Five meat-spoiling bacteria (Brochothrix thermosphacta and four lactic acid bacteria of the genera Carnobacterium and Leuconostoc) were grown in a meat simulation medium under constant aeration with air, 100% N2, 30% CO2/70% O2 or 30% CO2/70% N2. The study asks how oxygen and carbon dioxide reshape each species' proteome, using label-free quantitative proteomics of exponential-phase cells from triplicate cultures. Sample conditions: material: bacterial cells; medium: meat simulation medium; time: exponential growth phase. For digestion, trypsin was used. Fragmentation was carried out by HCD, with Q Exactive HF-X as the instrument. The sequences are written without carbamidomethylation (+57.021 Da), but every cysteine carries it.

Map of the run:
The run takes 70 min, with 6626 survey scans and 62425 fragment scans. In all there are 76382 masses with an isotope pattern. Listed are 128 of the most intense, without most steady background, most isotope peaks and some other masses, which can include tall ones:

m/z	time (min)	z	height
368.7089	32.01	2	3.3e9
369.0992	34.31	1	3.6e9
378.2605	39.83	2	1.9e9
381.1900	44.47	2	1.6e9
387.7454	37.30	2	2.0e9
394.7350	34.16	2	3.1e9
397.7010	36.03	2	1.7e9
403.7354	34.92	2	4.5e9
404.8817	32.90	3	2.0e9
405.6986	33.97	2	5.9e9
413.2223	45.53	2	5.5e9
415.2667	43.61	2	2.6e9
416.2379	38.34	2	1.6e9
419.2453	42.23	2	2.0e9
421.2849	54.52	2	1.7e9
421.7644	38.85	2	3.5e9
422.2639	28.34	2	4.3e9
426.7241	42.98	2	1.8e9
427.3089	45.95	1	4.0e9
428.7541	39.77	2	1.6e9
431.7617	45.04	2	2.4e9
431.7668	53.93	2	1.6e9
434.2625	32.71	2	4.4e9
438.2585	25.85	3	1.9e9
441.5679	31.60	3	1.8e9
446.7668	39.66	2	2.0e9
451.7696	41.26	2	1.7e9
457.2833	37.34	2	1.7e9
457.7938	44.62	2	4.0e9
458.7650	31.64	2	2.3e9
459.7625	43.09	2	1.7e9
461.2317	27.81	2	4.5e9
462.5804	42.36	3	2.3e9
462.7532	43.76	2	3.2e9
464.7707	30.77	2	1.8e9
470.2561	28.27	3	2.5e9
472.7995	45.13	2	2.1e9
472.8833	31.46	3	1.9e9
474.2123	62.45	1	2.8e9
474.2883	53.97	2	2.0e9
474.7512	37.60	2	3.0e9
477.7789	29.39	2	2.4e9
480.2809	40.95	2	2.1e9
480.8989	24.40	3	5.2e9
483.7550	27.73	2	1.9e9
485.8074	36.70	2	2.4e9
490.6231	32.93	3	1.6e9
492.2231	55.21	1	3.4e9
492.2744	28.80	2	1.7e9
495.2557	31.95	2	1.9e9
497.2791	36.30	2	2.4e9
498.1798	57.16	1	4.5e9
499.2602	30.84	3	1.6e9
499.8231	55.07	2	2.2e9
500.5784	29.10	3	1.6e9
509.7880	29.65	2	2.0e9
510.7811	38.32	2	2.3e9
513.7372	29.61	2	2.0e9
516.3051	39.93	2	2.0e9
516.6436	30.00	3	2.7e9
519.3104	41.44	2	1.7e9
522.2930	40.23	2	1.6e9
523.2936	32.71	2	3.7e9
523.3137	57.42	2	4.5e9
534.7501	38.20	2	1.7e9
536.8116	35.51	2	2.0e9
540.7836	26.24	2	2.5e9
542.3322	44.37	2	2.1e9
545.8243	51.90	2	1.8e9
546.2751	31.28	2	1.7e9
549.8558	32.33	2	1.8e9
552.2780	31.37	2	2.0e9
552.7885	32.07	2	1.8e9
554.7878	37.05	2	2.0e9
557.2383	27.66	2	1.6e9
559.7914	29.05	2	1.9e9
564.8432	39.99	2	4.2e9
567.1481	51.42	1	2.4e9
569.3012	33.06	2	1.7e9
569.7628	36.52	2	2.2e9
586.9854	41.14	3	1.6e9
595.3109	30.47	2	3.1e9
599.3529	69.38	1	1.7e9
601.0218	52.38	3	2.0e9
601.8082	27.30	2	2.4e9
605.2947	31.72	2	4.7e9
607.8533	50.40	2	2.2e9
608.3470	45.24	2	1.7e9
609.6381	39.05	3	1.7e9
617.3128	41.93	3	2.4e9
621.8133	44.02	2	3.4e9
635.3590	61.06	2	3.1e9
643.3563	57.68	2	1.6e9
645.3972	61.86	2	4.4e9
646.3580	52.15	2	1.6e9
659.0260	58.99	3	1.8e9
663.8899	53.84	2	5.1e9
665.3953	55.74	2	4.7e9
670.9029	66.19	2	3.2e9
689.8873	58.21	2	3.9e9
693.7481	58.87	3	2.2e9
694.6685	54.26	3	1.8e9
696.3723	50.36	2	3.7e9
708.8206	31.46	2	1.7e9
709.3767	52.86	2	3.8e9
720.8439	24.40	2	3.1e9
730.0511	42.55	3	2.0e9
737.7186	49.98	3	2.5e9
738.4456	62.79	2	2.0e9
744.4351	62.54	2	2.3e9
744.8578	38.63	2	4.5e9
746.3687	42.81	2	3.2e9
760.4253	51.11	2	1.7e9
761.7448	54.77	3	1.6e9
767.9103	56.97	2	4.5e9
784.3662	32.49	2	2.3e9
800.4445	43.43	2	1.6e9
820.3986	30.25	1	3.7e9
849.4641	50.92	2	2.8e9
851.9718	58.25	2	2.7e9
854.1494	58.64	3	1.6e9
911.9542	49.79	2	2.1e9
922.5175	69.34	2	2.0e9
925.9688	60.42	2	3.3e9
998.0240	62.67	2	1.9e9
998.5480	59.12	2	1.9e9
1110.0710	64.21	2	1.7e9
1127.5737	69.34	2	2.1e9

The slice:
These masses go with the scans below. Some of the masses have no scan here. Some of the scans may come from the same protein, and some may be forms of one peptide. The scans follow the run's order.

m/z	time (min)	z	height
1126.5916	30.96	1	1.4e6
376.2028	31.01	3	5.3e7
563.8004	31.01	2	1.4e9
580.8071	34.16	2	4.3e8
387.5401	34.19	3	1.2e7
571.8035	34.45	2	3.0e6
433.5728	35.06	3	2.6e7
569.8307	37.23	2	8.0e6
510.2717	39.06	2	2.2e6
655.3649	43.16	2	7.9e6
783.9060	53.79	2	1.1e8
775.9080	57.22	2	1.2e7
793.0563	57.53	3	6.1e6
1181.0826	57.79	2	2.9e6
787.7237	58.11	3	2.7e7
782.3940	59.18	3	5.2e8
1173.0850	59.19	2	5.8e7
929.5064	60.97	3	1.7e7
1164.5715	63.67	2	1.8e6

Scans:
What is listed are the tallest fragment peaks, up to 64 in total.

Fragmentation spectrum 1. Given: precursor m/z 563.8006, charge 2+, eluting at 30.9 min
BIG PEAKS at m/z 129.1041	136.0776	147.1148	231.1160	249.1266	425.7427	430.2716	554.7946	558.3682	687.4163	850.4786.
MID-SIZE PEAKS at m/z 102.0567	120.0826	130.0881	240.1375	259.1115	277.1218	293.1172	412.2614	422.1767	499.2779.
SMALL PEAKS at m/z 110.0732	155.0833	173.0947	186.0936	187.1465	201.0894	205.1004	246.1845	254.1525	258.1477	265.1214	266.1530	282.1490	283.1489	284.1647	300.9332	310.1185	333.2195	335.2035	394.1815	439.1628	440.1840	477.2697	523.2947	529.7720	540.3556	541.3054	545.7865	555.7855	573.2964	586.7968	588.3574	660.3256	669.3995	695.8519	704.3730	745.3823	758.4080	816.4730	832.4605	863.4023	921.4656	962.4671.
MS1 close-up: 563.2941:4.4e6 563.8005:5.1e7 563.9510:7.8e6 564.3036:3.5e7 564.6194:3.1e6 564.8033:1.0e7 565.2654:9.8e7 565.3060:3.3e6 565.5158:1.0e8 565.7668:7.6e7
Best match: EFYEKPSVK
Confidence in the match: 0.99
From: Small ribosomal subunit protein bS21 (rpsU, A0AAW9JRR1)
Explained peaks: y1 147.1148, y2 246.1845, y3 333.2195, y4 430.2716, y5 558.3682, y6 687.4163, y7 850.4786, y7(2+) 425.7427, y8(2+) 499.2779, b2 277.1218, b3 440.1840, y1-18 129.1041, y1-17 130.0881, y4-18 412.2614, y5-18 540.3556, y6-18 669.3995, y6-18(2+) 335.2035, y7-18 832.4605, b2-18 259.1115, b3-18 422.1767, b7-18 863.4023, b8-18 962.4671, a1 102.0567, a2 249.1266, p-18(2+) 554.7946, EK-18 internal 240.1375, EK internal 258.1477, YE-28 internal 265.1214, PSV-18 internal 266.1530, PSV internal 284.1647, YE internal 293.1172, immonium F 120.0826, immonium Y 136.0776

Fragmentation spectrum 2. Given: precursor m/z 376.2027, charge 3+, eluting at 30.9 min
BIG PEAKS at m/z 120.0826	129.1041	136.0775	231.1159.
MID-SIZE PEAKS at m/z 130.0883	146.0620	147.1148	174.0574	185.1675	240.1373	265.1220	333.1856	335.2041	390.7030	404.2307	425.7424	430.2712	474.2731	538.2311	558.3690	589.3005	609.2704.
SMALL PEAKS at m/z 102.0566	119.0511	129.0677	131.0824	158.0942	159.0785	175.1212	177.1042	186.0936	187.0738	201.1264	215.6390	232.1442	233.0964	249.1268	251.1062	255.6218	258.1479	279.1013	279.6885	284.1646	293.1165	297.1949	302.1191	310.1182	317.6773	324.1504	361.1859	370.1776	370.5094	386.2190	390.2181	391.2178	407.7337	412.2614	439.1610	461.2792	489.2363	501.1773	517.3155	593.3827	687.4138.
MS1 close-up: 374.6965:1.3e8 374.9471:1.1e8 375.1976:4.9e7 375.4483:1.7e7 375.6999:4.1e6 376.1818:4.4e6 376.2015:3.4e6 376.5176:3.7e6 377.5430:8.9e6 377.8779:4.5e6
Same neutral mass as scan 1, at another charge and at about the same time. Shared peaks include that scan's y1, y4, y5, y6 and y7(2+).
Best match: EFYEKPSVK
Confidence in the match: 0.99
From: Small ribosomal subunit protein bS21 (rpsU, A0AAW9JRR1)
Explained peaks: y1 147.1148, y4 430.2712, y4(2+) 215.6390, y5 558.3690, y5(2+) 279.6885, y6 687.4138, y7(2+) 425.7424, y7(3+) 284.1646, y8(3+) 333.1856, y1-18 129.1041, y1-17 130.0883, y4-18 412.2614, y6-18(2+) 335.2041, a1 102.0566, a2 249.1268, immonium F 120.0826, immonium Y 136.0775

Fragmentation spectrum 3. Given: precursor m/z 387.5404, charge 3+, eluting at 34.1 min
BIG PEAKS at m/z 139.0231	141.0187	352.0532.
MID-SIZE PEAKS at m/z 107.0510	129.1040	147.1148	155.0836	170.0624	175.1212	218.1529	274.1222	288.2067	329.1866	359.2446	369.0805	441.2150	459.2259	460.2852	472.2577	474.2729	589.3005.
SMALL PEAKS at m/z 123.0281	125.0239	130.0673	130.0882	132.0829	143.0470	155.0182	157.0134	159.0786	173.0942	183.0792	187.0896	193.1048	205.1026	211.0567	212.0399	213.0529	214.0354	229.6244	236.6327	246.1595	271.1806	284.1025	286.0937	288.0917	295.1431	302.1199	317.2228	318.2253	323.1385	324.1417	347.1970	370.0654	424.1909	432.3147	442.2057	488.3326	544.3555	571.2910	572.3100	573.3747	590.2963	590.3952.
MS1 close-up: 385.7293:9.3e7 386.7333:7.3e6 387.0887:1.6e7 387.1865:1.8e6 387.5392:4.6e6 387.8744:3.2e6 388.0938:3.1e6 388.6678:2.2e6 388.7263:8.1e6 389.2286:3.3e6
Best match: KNESLDDALR
Confidence in the match: 0.99
From: Small ribosomal subunit protein bS21 (rpsU, A0AAW9JRR1)
Explained peaks: y1 175.1212, y2 288.2067, y3 359.2446, y4 474.2729, y5 589.3005, b4 459.2259, b5 572.3100, y2-17 271.1806, y5-18 571.2910, b4-18 441.2150

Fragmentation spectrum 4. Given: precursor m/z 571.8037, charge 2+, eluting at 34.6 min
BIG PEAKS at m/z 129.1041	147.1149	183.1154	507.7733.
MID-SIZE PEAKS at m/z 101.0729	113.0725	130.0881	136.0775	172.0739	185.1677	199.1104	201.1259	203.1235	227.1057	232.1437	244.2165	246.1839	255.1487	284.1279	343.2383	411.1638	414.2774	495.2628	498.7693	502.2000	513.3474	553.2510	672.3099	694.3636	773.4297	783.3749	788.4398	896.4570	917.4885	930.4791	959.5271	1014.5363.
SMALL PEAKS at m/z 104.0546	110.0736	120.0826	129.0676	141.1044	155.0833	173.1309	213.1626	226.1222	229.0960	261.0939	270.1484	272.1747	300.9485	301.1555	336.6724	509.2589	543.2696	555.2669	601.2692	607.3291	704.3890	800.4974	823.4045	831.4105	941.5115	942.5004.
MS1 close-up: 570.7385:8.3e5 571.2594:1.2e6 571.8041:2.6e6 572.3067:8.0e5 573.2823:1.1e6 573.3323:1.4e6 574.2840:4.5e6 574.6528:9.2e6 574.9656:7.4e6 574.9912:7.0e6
Best match: GAPEGW(+31.99)VAPVK
Confidence in the match: 0.90
From: Large ribosomal subunit protein uL16 (rplP, A0AAW9JV74)
Explained peaks: y1 147.1149, y2 246.1839, y3 343.2383, y4 414.2774, y5 513.3474, y7 788.4398, y8 917.4885, y9 1014.5363, y9(2+) 507.7733, b2 129.0676, b3 226.1222, y1-18 129.1041, y1-17 130.0881, y9-18(2+) 498.7693, a2 101.0729, PEG internal 284.1279, PEGW(+31.99) internal 502.2000, PEGW(+31.99)V internal 601.2692, PEGW(+31.99)VA internal 672.3099

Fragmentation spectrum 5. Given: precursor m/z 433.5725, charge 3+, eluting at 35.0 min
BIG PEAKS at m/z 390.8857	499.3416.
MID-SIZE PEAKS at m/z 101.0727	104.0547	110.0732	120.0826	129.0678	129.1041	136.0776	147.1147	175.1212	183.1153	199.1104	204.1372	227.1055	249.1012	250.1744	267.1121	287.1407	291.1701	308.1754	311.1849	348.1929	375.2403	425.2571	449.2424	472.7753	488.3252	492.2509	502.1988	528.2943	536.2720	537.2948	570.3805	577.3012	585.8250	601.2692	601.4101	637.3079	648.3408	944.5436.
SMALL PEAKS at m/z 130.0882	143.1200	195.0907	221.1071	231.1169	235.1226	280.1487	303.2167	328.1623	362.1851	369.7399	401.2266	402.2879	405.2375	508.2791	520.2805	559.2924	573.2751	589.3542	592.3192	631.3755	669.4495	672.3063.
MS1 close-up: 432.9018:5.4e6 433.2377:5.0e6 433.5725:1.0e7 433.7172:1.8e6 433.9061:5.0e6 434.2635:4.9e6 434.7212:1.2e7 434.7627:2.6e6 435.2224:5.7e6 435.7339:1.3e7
Compared with scan 4, this peptide measures about 156.10 Da heavier. Shared peaks include scan 4's b2. Shifted by that mass: scan 4's y1 to 303.2167 (y2 here), y2 to 402.2879 (y3 here), y3 to 499.3416 (y4 here), y4 to 570.3805 (y5 here), y5 to 669.4495 (y6 here).
Best match: GAPEGW(+31.99)VAPVKR
Confidence in the match: 0.90
From: Large ribosomal subunit protein uL16 (rplP, A0AAW9JV74)
Explained peaks: y1 175.1212, y2 303.2167, y3 402.2879, y4 499.3416, y4(2+) 250.1744, y5 570.3805, y6 669.4495, y8 944.5436, y8(2+) 472.7753, y9(2+) 537.2948, y10(2+) 585.8250, y10(3+) 390.8857, b2 129.0678, y9-18(2+) 528.2943, a2 101.0727, PEGW(+31.99) internal 502.1988, PEGW(+31.99)V internal 601.2692, PEGW(+31.99)VA internal 672.3063

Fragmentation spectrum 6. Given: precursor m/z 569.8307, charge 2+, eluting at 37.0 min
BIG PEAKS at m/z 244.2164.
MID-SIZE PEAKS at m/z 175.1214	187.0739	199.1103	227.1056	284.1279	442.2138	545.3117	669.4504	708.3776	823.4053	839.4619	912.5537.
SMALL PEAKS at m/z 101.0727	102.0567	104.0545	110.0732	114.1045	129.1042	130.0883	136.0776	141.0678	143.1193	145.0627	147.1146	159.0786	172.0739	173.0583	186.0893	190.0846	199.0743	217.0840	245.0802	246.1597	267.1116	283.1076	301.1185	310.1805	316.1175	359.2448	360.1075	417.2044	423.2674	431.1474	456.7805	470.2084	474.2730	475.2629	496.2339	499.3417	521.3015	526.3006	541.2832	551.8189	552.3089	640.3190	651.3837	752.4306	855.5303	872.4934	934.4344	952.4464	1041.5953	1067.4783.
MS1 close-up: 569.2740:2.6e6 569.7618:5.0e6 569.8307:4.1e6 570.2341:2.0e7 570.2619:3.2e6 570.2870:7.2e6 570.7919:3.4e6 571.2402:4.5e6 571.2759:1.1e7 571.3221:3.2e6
Compared with scan 5, the neutral mass is about 160.05 Da lighter. Recurring here: scan 5's y1, y4 and y6.
Best match: PEGWVAPVKR
Confidence in the match: 0.99
From: Large ribosomal subunit protein uL16 (rplP, A0AAW9JV74)
Explained peaks: y1 175.1214, y4 499.3417, y6 669.4504, y7 855.5303, y8 912.5537, y8(2+) 456.7805, y9 1041.5953, y9(2+) 521.3015, b2 227.1056, b3 284.1279, b4 470.2084, b6 640.3190, a2 199.1103, a4 442.2138, immonium E 102.0567

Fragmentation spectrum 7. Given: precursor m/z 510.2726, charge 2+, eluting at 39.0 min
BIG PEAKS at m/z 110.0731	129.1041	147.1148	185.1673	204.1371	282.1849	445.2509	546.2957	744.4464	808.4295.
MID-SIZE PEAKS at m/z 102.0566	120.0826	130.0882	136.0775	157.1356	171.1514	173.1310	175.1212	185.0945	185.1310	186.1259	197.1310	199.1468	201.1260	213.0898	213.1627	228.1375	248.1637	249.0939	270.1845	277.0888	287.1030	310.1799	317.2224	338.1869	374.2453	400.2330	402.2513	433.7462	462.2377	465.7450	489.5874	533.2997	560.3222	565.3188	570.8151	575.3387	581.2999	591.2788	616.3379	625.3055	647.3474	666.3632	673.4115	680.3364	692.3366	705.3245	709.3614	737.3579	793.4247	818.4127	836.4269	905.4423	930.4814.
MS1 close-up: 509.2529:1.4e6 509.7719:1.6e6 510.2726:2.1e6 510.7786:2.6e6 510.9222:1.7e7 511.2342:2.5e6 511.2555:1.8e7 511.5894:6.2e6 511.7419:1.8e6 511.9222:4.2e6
Best match: unassigned

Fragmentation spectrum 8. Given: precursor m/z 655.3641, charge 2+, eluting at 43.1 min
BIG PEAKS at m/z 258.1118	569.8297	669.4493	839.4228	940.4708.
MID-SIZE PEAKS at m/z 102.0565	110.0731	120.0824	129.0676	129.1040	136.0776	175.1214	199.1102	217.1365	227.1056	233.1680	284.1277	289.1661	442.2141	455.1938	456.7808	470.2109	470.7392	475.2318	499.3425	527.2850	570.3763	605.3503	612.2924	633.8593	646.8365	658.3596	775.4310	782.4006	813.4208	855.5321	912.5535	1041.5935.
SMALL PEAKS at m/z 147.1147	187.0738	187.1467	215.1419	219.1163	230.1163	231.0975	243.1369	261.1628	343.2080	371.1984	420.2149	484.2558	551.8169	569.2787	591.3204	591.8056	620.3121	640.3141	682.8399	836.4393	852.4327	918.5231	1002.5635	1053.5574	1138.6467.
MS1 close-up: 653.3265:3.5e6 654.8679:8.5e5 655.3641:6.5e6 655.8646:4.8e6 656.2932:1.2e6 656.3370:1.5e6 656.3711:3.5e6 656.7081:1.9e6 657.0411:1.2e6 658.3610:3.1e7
Against scan 5, the neutral mass is about 11.02 Da heavier. The peaks in common include scan 5's y1, y4, y5 and y6.
Best match: (+43.01)-GAPEGWVAPVKR
Confidence in the match: 0.85
Alternative assignments: something unlisted (confidence 0.15)
From: Large ribosomal subunit protein uL16 (rplP, A0AAW9JV74)
Explained peaks: y1 175.1214, y4 499.3425, y5 570.3763, y6 669.4493, y7 855.5321, y8 912.5535, y8(2+) 456.7808, y9 1041.5935, y10 1138.6467, y10(2+) 569.8297, y11(2+) 605.3503, b5 455.1938, PEG internal 284.1277, PEGW internal 470.2109, PEGWV internal 569.2787, PEGWVA internal 640.3141, immonium E 102.0565

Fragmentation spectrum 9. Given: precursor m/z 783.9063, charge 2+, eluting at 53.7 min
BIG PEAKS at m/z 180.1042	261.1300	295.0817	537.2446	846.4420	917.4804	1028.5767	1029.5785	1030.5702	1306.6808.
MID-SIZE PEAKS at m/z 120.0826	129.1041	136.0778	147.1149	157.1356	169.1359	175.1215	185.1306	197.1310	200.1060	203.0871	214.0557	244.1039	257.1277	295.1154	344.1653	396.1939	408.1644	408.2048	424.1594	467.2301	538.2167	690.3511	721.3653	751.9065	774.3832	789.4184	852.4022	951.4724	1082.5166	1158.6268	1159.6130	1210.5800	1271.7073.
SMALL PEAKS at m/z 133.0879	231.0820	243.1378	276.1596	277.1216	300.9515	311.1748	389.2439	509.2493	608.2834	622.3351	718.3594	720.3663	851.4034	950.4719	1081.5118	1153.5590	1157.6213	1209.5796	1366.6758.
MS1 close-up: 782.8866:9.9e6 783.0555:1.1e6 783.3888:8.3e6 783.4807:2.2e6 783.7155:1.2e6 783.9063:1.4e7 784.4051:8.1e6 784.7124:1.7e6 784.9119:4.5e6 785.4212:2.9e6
Best match: IM(+15.99)FEIAGVSEEVAR
Confidence in the match: 0.99
From: Large ribosomal subunit protein uL16 (rplP, A0AAW9JV74)
Explained peaks: y1 175.1215, y6 690.3511, y7 789.4184, y8 846.4420, y9 917.4804, y10 1030.5702, y11 1159.6130, y12 1306.6808, b2 261.1300, b3 408.2048, b4 537.2446, b6 721.3653, y13-18(2+) 718.3594, b2-64 197.1310, a4 509.2493, p-64(2+) 751.9065, IA-28 internal 157.1356, IA internal 185.1306, EI internal 243.1378, FE internal 277.1216, M(+15.99)F internal 295.1154, M(+15.99)FE internal 424.1594, immonium F 120.0826
Probably mixed in: QAGVGAMVMSEISER (2+), giving b2 200.1060, b3 257.1277, y6 720.3663, y7 851.4034, y8 950.4719, y9 1081.5118, y11 1209.5796

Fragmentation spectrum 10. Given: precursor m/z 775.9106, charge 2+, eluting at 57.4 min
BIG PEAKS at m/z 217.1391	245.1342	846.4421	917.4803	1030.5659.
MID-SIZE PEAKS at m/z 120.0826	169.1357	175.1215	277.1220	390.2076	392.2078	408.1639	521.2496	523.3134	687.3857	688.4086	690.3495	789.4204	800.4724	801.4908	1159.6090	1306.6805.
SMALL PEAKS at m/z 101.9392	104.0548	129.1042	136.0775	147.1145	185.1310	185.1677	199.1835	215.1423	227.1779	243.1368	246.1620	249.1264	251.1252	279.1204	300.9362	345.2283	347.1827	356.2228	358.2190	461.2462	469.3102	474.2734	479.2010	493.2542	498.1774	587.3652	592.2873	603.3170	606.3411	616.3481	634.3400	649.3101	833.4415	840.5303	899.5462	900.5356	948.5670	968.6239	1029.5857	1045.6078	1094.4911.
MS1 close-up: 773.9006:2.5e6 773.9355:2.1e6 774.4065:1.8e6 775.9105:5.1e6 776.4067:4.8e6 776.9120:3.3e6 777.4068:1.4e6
Compared with scan 9, the neutral mass is about 15.99 Da lighter. Recurring here: that scan's y1, y6, y7, y8, y9, y10, y11 and y12. Moved by the same mass: scan 9's b2 to 245.1342, b3 to 392.2078, b4 to 521.2496.
Best match: IMFEIAGVSEEVAR
Confidence in the match: 0.99
From: Large ribosomal subunit protein uL16 (rplP, A0AAW9JV74)
Explained peaks: y1 175.1215, y2 246.1620, y3 345.2283, y4 474.2734, y5 603.3170, y6 690.3495, y7 789.4204, y8 846.4421, y9 917.4803, y10 1030.5659, y11 1159.6090, y12 1306.6805, b2 245.1342, b3 392.2078, b4 521.2496, b5 634.3400, a2 217.1391, a4 493.2542, a5 606.3411, IA internal 185.1310, EI-28 internal 215.1423, EI internal 243.1368, FE-28 internal 249.1264, MF-28 internal 251.1252, FE internal 277.1220, MF internal 279.1204, FEI internal 390.2076, MFE internal 408.1639, FEIA internal 461.2462, immonium M 104.0548, immonium F 120.0826

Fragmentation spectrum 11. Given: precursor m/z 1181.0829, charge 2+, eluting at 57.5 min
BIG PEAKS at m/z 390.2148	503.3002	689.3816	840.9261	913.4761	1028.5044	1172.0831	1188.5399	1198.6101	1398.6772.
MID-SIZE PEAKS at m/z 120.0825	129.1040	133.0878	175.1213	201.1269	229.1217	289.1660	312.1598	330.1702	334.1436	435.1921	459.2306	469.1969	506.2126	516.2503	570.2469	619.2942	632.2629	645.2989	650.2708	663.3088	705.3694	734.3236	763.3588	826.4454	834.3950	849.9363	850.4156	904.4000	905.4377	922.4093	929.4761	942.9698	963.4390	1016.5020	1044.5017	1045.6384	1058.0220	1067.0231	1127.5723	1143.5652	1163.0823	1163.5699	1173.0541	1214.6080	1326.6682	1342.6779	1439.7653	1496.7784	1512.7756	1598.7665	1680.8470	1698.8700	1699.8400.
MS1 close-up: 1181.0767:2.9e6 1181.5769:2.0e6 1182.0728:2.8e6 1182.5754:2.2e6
Best match: EVTFGEW(+15.99)GLQAVDSHWITNR
Confidence in the match: 0.75
Alternative assignments: something unlisted (confidence 0.25)
From: Large ribosomal subunit protein uL16 (rplP, A0AAW9JV74), if the peptide is right
Explained peaks: y1 175.1213, y2 289.1660, y3 390.2148, y4 503.3002, y5 689.3816, y6 826.4454, y7 913.4761, y8 1028.5044, y9 1127.5723, y10 1198.6101, y11 1326.6682, y12 1439.7653, y13 1496.7784, y14 1698.8700, y14(2+) 849.9363, y16(2+) 942.9698, y17(2+) 1016.5020, y18(2+) 1067.0231, b2 229.1217, b3 330.1702, b6 663.3088, b8 922.4093, y14-18 1680.8470, y14-18(2+) 840.9261, y18-18(2+) 1058.0220, b3-18 312.1598, b4-18 459.2306, b5-18 516.2503, b6-18 645.2989, b8-18 904.4000, a2 201.1269, p-18(2+) 1172.0831, FGE internal 334.1436, TFGE internal 435.1921, immonium F 120.0825

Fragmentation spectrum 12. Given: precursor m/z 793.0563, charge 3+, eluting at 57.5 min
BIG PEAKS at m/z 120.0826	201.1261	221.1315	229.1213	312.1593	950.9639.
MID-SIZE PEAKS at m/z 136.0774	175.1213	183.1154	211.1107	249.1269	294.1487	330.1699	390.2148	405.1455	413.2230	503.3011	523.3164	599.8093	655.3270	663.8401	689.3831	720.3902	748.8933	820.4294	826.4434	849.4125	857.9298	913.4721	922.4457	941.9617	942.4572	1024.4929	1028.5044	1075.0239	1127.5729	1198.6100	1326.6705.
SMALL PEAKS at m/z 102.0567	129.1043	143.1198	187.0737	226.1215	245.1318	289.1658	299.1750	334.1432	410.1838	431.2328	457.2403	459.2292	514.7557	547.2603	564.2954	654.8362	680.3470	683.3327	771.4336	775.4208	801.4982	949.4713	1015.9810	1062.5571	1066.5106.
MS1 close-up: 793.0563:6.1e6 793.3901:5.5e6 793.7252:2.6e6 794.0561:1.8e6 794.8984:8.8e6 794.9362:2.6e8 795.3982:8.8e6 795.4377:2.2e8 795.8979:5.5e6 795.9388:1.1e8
Best match: EVTFGEW(+31.99)GLQAVDSHWITNR
Confidence in the match: 0.90
From: Large ribosomal subunit protein uL16 (rplP, A0AAW9JV74)
Explained peaks: y1 175.1213, y2 289.1658, y3 390.2148, y4 503.3011, y5 689.3831, y6 826.4434, y7 913.4721, y7(2+) 457.2403, y8 1028.5044, y8(2+) 514.7557, y9 1127.5729, y9(2+) 564.2954, y10 1198.6100, y10(2+) 599.8093, y11 1326.6705, y11(2+) 663.8401, y13(2+) 748.8933, y14(2+) 857.9298, y15(2+) 922.4457, y16(2+) 950.9639, y17(2+) 1024.4929, y17(3+) 683.3327, y18(2+) 1075.0239, b2 229.1213, b3 330.1699, y11-18(2+) 654.8362, y11-17(2+) 655.3270, y14-17(2+) 849.4125, y16-18(2+) 941.9617, y16-17(2+) 942.4572, y17-17(2+) 1015.9810, y18-17(2+) 1066.5106, b2-18 211.1107, b3-18 312.1593, b4-18 459.2292, a1 102.0567, a2 201.1261, GE internal 187.0737, TF-28 internal 221.1315, TF internal 249.1269, GLQ internal 299.1750, FGE internal 334.1432, GEW(+31.99) internal 405.1455, immonium F 120.0826

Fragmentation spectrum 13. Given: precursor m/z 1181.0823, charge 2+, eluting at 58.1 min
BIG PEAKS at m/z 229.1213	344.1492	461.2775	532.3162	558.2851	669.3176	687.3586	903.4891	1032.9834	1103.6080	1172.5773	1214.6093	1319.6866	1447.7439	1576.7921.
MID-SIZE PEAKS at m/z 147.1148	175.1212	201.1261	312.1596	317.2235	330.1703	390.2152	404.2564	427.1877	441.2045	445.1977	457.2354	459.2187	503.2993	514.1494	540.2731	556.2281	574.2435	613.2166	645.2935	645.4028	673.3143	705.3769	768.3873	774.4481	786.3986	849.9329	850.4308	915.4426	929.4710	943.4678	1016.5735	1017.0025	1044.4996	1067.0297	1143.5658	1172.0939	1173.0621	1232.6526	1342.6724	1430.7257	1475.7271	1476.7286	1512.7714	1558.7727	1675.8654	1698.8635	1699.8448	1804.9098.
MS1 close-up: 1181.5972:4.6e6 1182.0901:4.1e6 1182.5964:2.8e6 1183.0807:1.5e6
Compared with scan 12, this peptide measures about 16.00 Da lighter. Shared peaks include that scan's b2, b3, y1, y3 and y4. Shifted by that mass, divided by the ion's charge: scan 12's y14(2+) to 849.9329, y18(2+) to 1067.0297.
Best match: EVTFGEWGLQAVDSHW(+15.99)ITNR
Confidence in the match: 0.90
From: Large ribosomal subunit protein uL16 (rplP, A0AAW9JV74)
Explained peaks: y1 175.1212, y3 390.2152, y4 503.2993, y5 705.3769, y7 929.4710, y8 1044.4996, y9 1143.5658, y10 1214.6093, y11 1342.6724, y13 1512.7714, y14 1698.8635, y14(2+) 849.9329, y18(2+) 1067.0297, b2 229.1213, b3 330.1703, b3-18 312.1596, b6-18 645.2935, a2 201.1261, p-17(2+) 1172.5773, y14(2+) 13C 850.4308

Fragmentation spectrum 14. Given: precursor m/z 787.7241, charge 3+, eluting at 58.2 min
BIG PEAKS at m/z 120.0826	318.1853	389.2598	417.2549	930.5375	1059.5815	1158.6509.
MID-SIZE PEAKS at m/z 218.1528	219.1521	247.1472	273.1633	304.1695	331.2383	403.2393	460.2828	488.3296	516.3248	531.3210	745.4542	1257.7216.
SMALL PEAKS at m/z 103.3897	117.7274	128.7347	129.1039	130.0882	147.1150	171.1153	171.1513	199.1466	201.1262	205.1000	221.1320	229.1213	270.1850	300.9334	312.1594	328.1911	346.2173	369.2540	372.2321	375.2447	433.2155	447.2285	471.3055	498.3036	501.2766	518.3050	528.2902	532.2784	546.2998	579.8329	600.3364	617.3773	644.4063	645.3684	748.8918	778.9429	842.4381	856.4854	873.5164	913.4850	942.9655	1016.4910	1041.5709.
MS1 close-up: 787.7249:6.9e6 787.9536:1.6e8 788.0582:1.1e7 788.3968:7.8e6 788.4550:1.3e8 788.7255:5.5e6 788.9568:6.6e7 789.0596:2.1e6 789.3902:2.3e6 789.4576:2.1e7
Best match: no peptide assigned

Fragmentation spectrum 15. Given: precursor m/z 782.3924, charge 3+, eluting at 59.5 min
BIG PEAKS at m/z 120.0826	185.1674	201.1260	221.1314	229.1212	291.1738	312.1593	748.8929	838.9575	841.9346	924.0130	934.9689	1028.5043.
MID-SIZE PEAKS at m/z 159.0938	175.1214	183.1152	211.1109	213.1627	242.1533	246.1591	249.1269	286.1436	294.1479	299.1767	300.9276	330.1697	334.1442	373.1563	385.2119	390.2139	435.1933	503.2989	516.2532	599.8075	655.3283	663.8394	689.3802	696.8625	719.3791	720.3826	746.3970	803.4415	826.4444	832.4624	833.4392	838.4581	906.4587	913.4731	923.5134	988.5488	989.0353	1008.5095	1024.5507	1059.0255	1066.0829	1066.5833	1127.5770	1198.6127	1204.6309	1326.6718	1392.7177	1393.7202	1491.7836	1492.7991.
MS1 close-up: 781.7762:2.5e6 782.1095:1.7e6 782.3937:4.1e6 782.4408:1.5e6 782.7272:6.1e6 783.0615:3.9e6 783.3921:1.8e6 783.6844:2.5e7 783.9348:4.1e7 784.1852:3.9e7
Relative to scan 13, the neutral mass is about 15.99 Da lighter. Recurring here: that scan's b2, b3, y1, y3 and y4. Shifted by that mass: scan 13's y5 to 689.3802, y7 to 913.4731, y8 to 1028.5043, y9 to 1127.5770, y10 to 1198.6127.
Best match: EVTFGEWGLQAVDSHWITNR
Confidence in the match: 0.99
From: Large ribosomal subunit protein uL16 (rplP, A0AAW9JV74)
Explained peaks: y1 175.1214, y3 390.2139, y4 503.2989, y5 689.3802, y6 826.4444, y7 913.4731, y8 1028.5043, y9 1127.5770, y10 1198.6127, y10(2+) 599.8075, y11 1326.6718, y11(2+) 663.8394, y12(2+) 720.3826, y13(2+) 748.8929, y14(2+) 841.9346, y15(2+) 906.4587, y16(2+) 934.9689, y17(2+) 1008.5095, y18(2+) 1059.0255, b2 229.1212, b3 330.1697, y11-17(2+) 655.3283, b2-18 211.1109, b3-18 312.1593, b5-18 516.2532, a2 201.1260, TF-28 internal 221.1314, LQ internal 242.1533, TF internal 249.1269, AVD internal 286.1436, GLQ internal 299.1767, FGE internal 334.1442, GEW internal 373.1563, TFGE internal 435.1933, immonium F 120.0826, immonium W 159.0938

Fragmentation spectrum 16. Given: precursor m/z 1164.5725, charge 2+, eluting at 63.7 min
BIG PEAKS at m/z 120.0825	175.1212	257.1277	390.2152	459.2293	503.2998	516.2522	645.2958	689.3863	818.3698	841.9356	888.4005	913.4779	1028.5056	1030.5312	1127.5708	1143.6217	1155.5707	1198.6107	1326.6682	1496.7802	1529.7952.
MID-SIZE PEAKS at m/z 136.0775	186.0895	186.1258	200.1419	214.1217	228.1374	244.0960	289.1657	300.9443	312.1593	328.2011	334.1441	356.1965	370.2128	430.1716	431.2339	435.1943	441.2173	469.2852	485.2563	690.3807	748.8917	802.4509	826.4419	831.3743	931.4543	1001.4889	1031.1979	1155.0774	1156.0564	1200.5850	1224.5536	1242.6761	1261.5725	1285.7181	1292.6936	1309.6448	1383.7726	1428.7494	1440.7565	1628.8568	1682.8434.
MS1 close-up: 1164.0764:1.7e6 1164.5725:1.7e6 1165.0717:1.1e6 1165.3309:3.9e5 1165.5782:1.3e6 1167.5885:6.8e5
Best match: unidentified

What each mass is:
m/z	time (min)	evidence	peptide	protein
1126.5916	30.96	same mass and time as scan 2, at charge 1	EFYEKPSVK	rpsU
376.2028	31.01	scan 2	EFYEKPSVK	rpsU
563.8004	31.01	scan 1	EFYEKPSVK	rpsU
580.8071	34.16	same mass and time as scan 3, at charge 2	KNESLDDALR	rpsU
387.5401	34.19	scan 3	KNESLDDALR	rpsU
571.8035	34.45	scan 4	GAPEGW(+31.99)VAPVK	rplP
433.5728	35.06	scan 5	GAPEGW(+31.99)VAPVKR	rplP
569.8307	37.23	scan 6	PEGWVAPVKR	rplP
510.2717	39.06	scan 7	unknown	-
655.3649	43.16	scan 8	(+43.01)-GAPEGWVAPVKR	rplP
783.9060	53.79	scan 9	IM(+15.99)FEIAGVSEEVAR	rplP
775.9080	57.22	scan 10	IMFEIAGVSEEVAR	rplP
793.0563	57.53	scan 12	EVTFGEW(+31.99)GLQAVDSHWITNR	rplP
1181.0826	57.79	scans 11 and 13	EVTFGEWGLQAVDSHW(+15.99)ITNR	rplP
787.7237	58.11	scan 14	unknown	-
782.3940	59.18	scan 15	EVTFGEWGLQAVDSHWITNR	rplP
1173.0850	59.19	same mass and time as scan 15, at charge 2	EVTFGEWGLQAVDSHWITNR	rplP
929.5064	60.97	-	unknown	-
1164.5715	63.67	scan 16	unknown	-

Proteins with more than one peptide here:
- Scans 1, 2 and 3: 2 peptides of Small ribosomal subunit protein bS21 (rpsU, A0AAW9JRR1). These scans cover residues 8-17 and 36-44 of its 57 residues.
- Scans 4, 5, 6, 8, 9, 10, 12, 13 and 15: 5 peptides of Large ribosomal subunit protein uL16 (rplP, A0AAW9JV74). These scans cover residues 26-45, 88-99 and 102-115 of its 144 residues. Scan 11 may belong here too.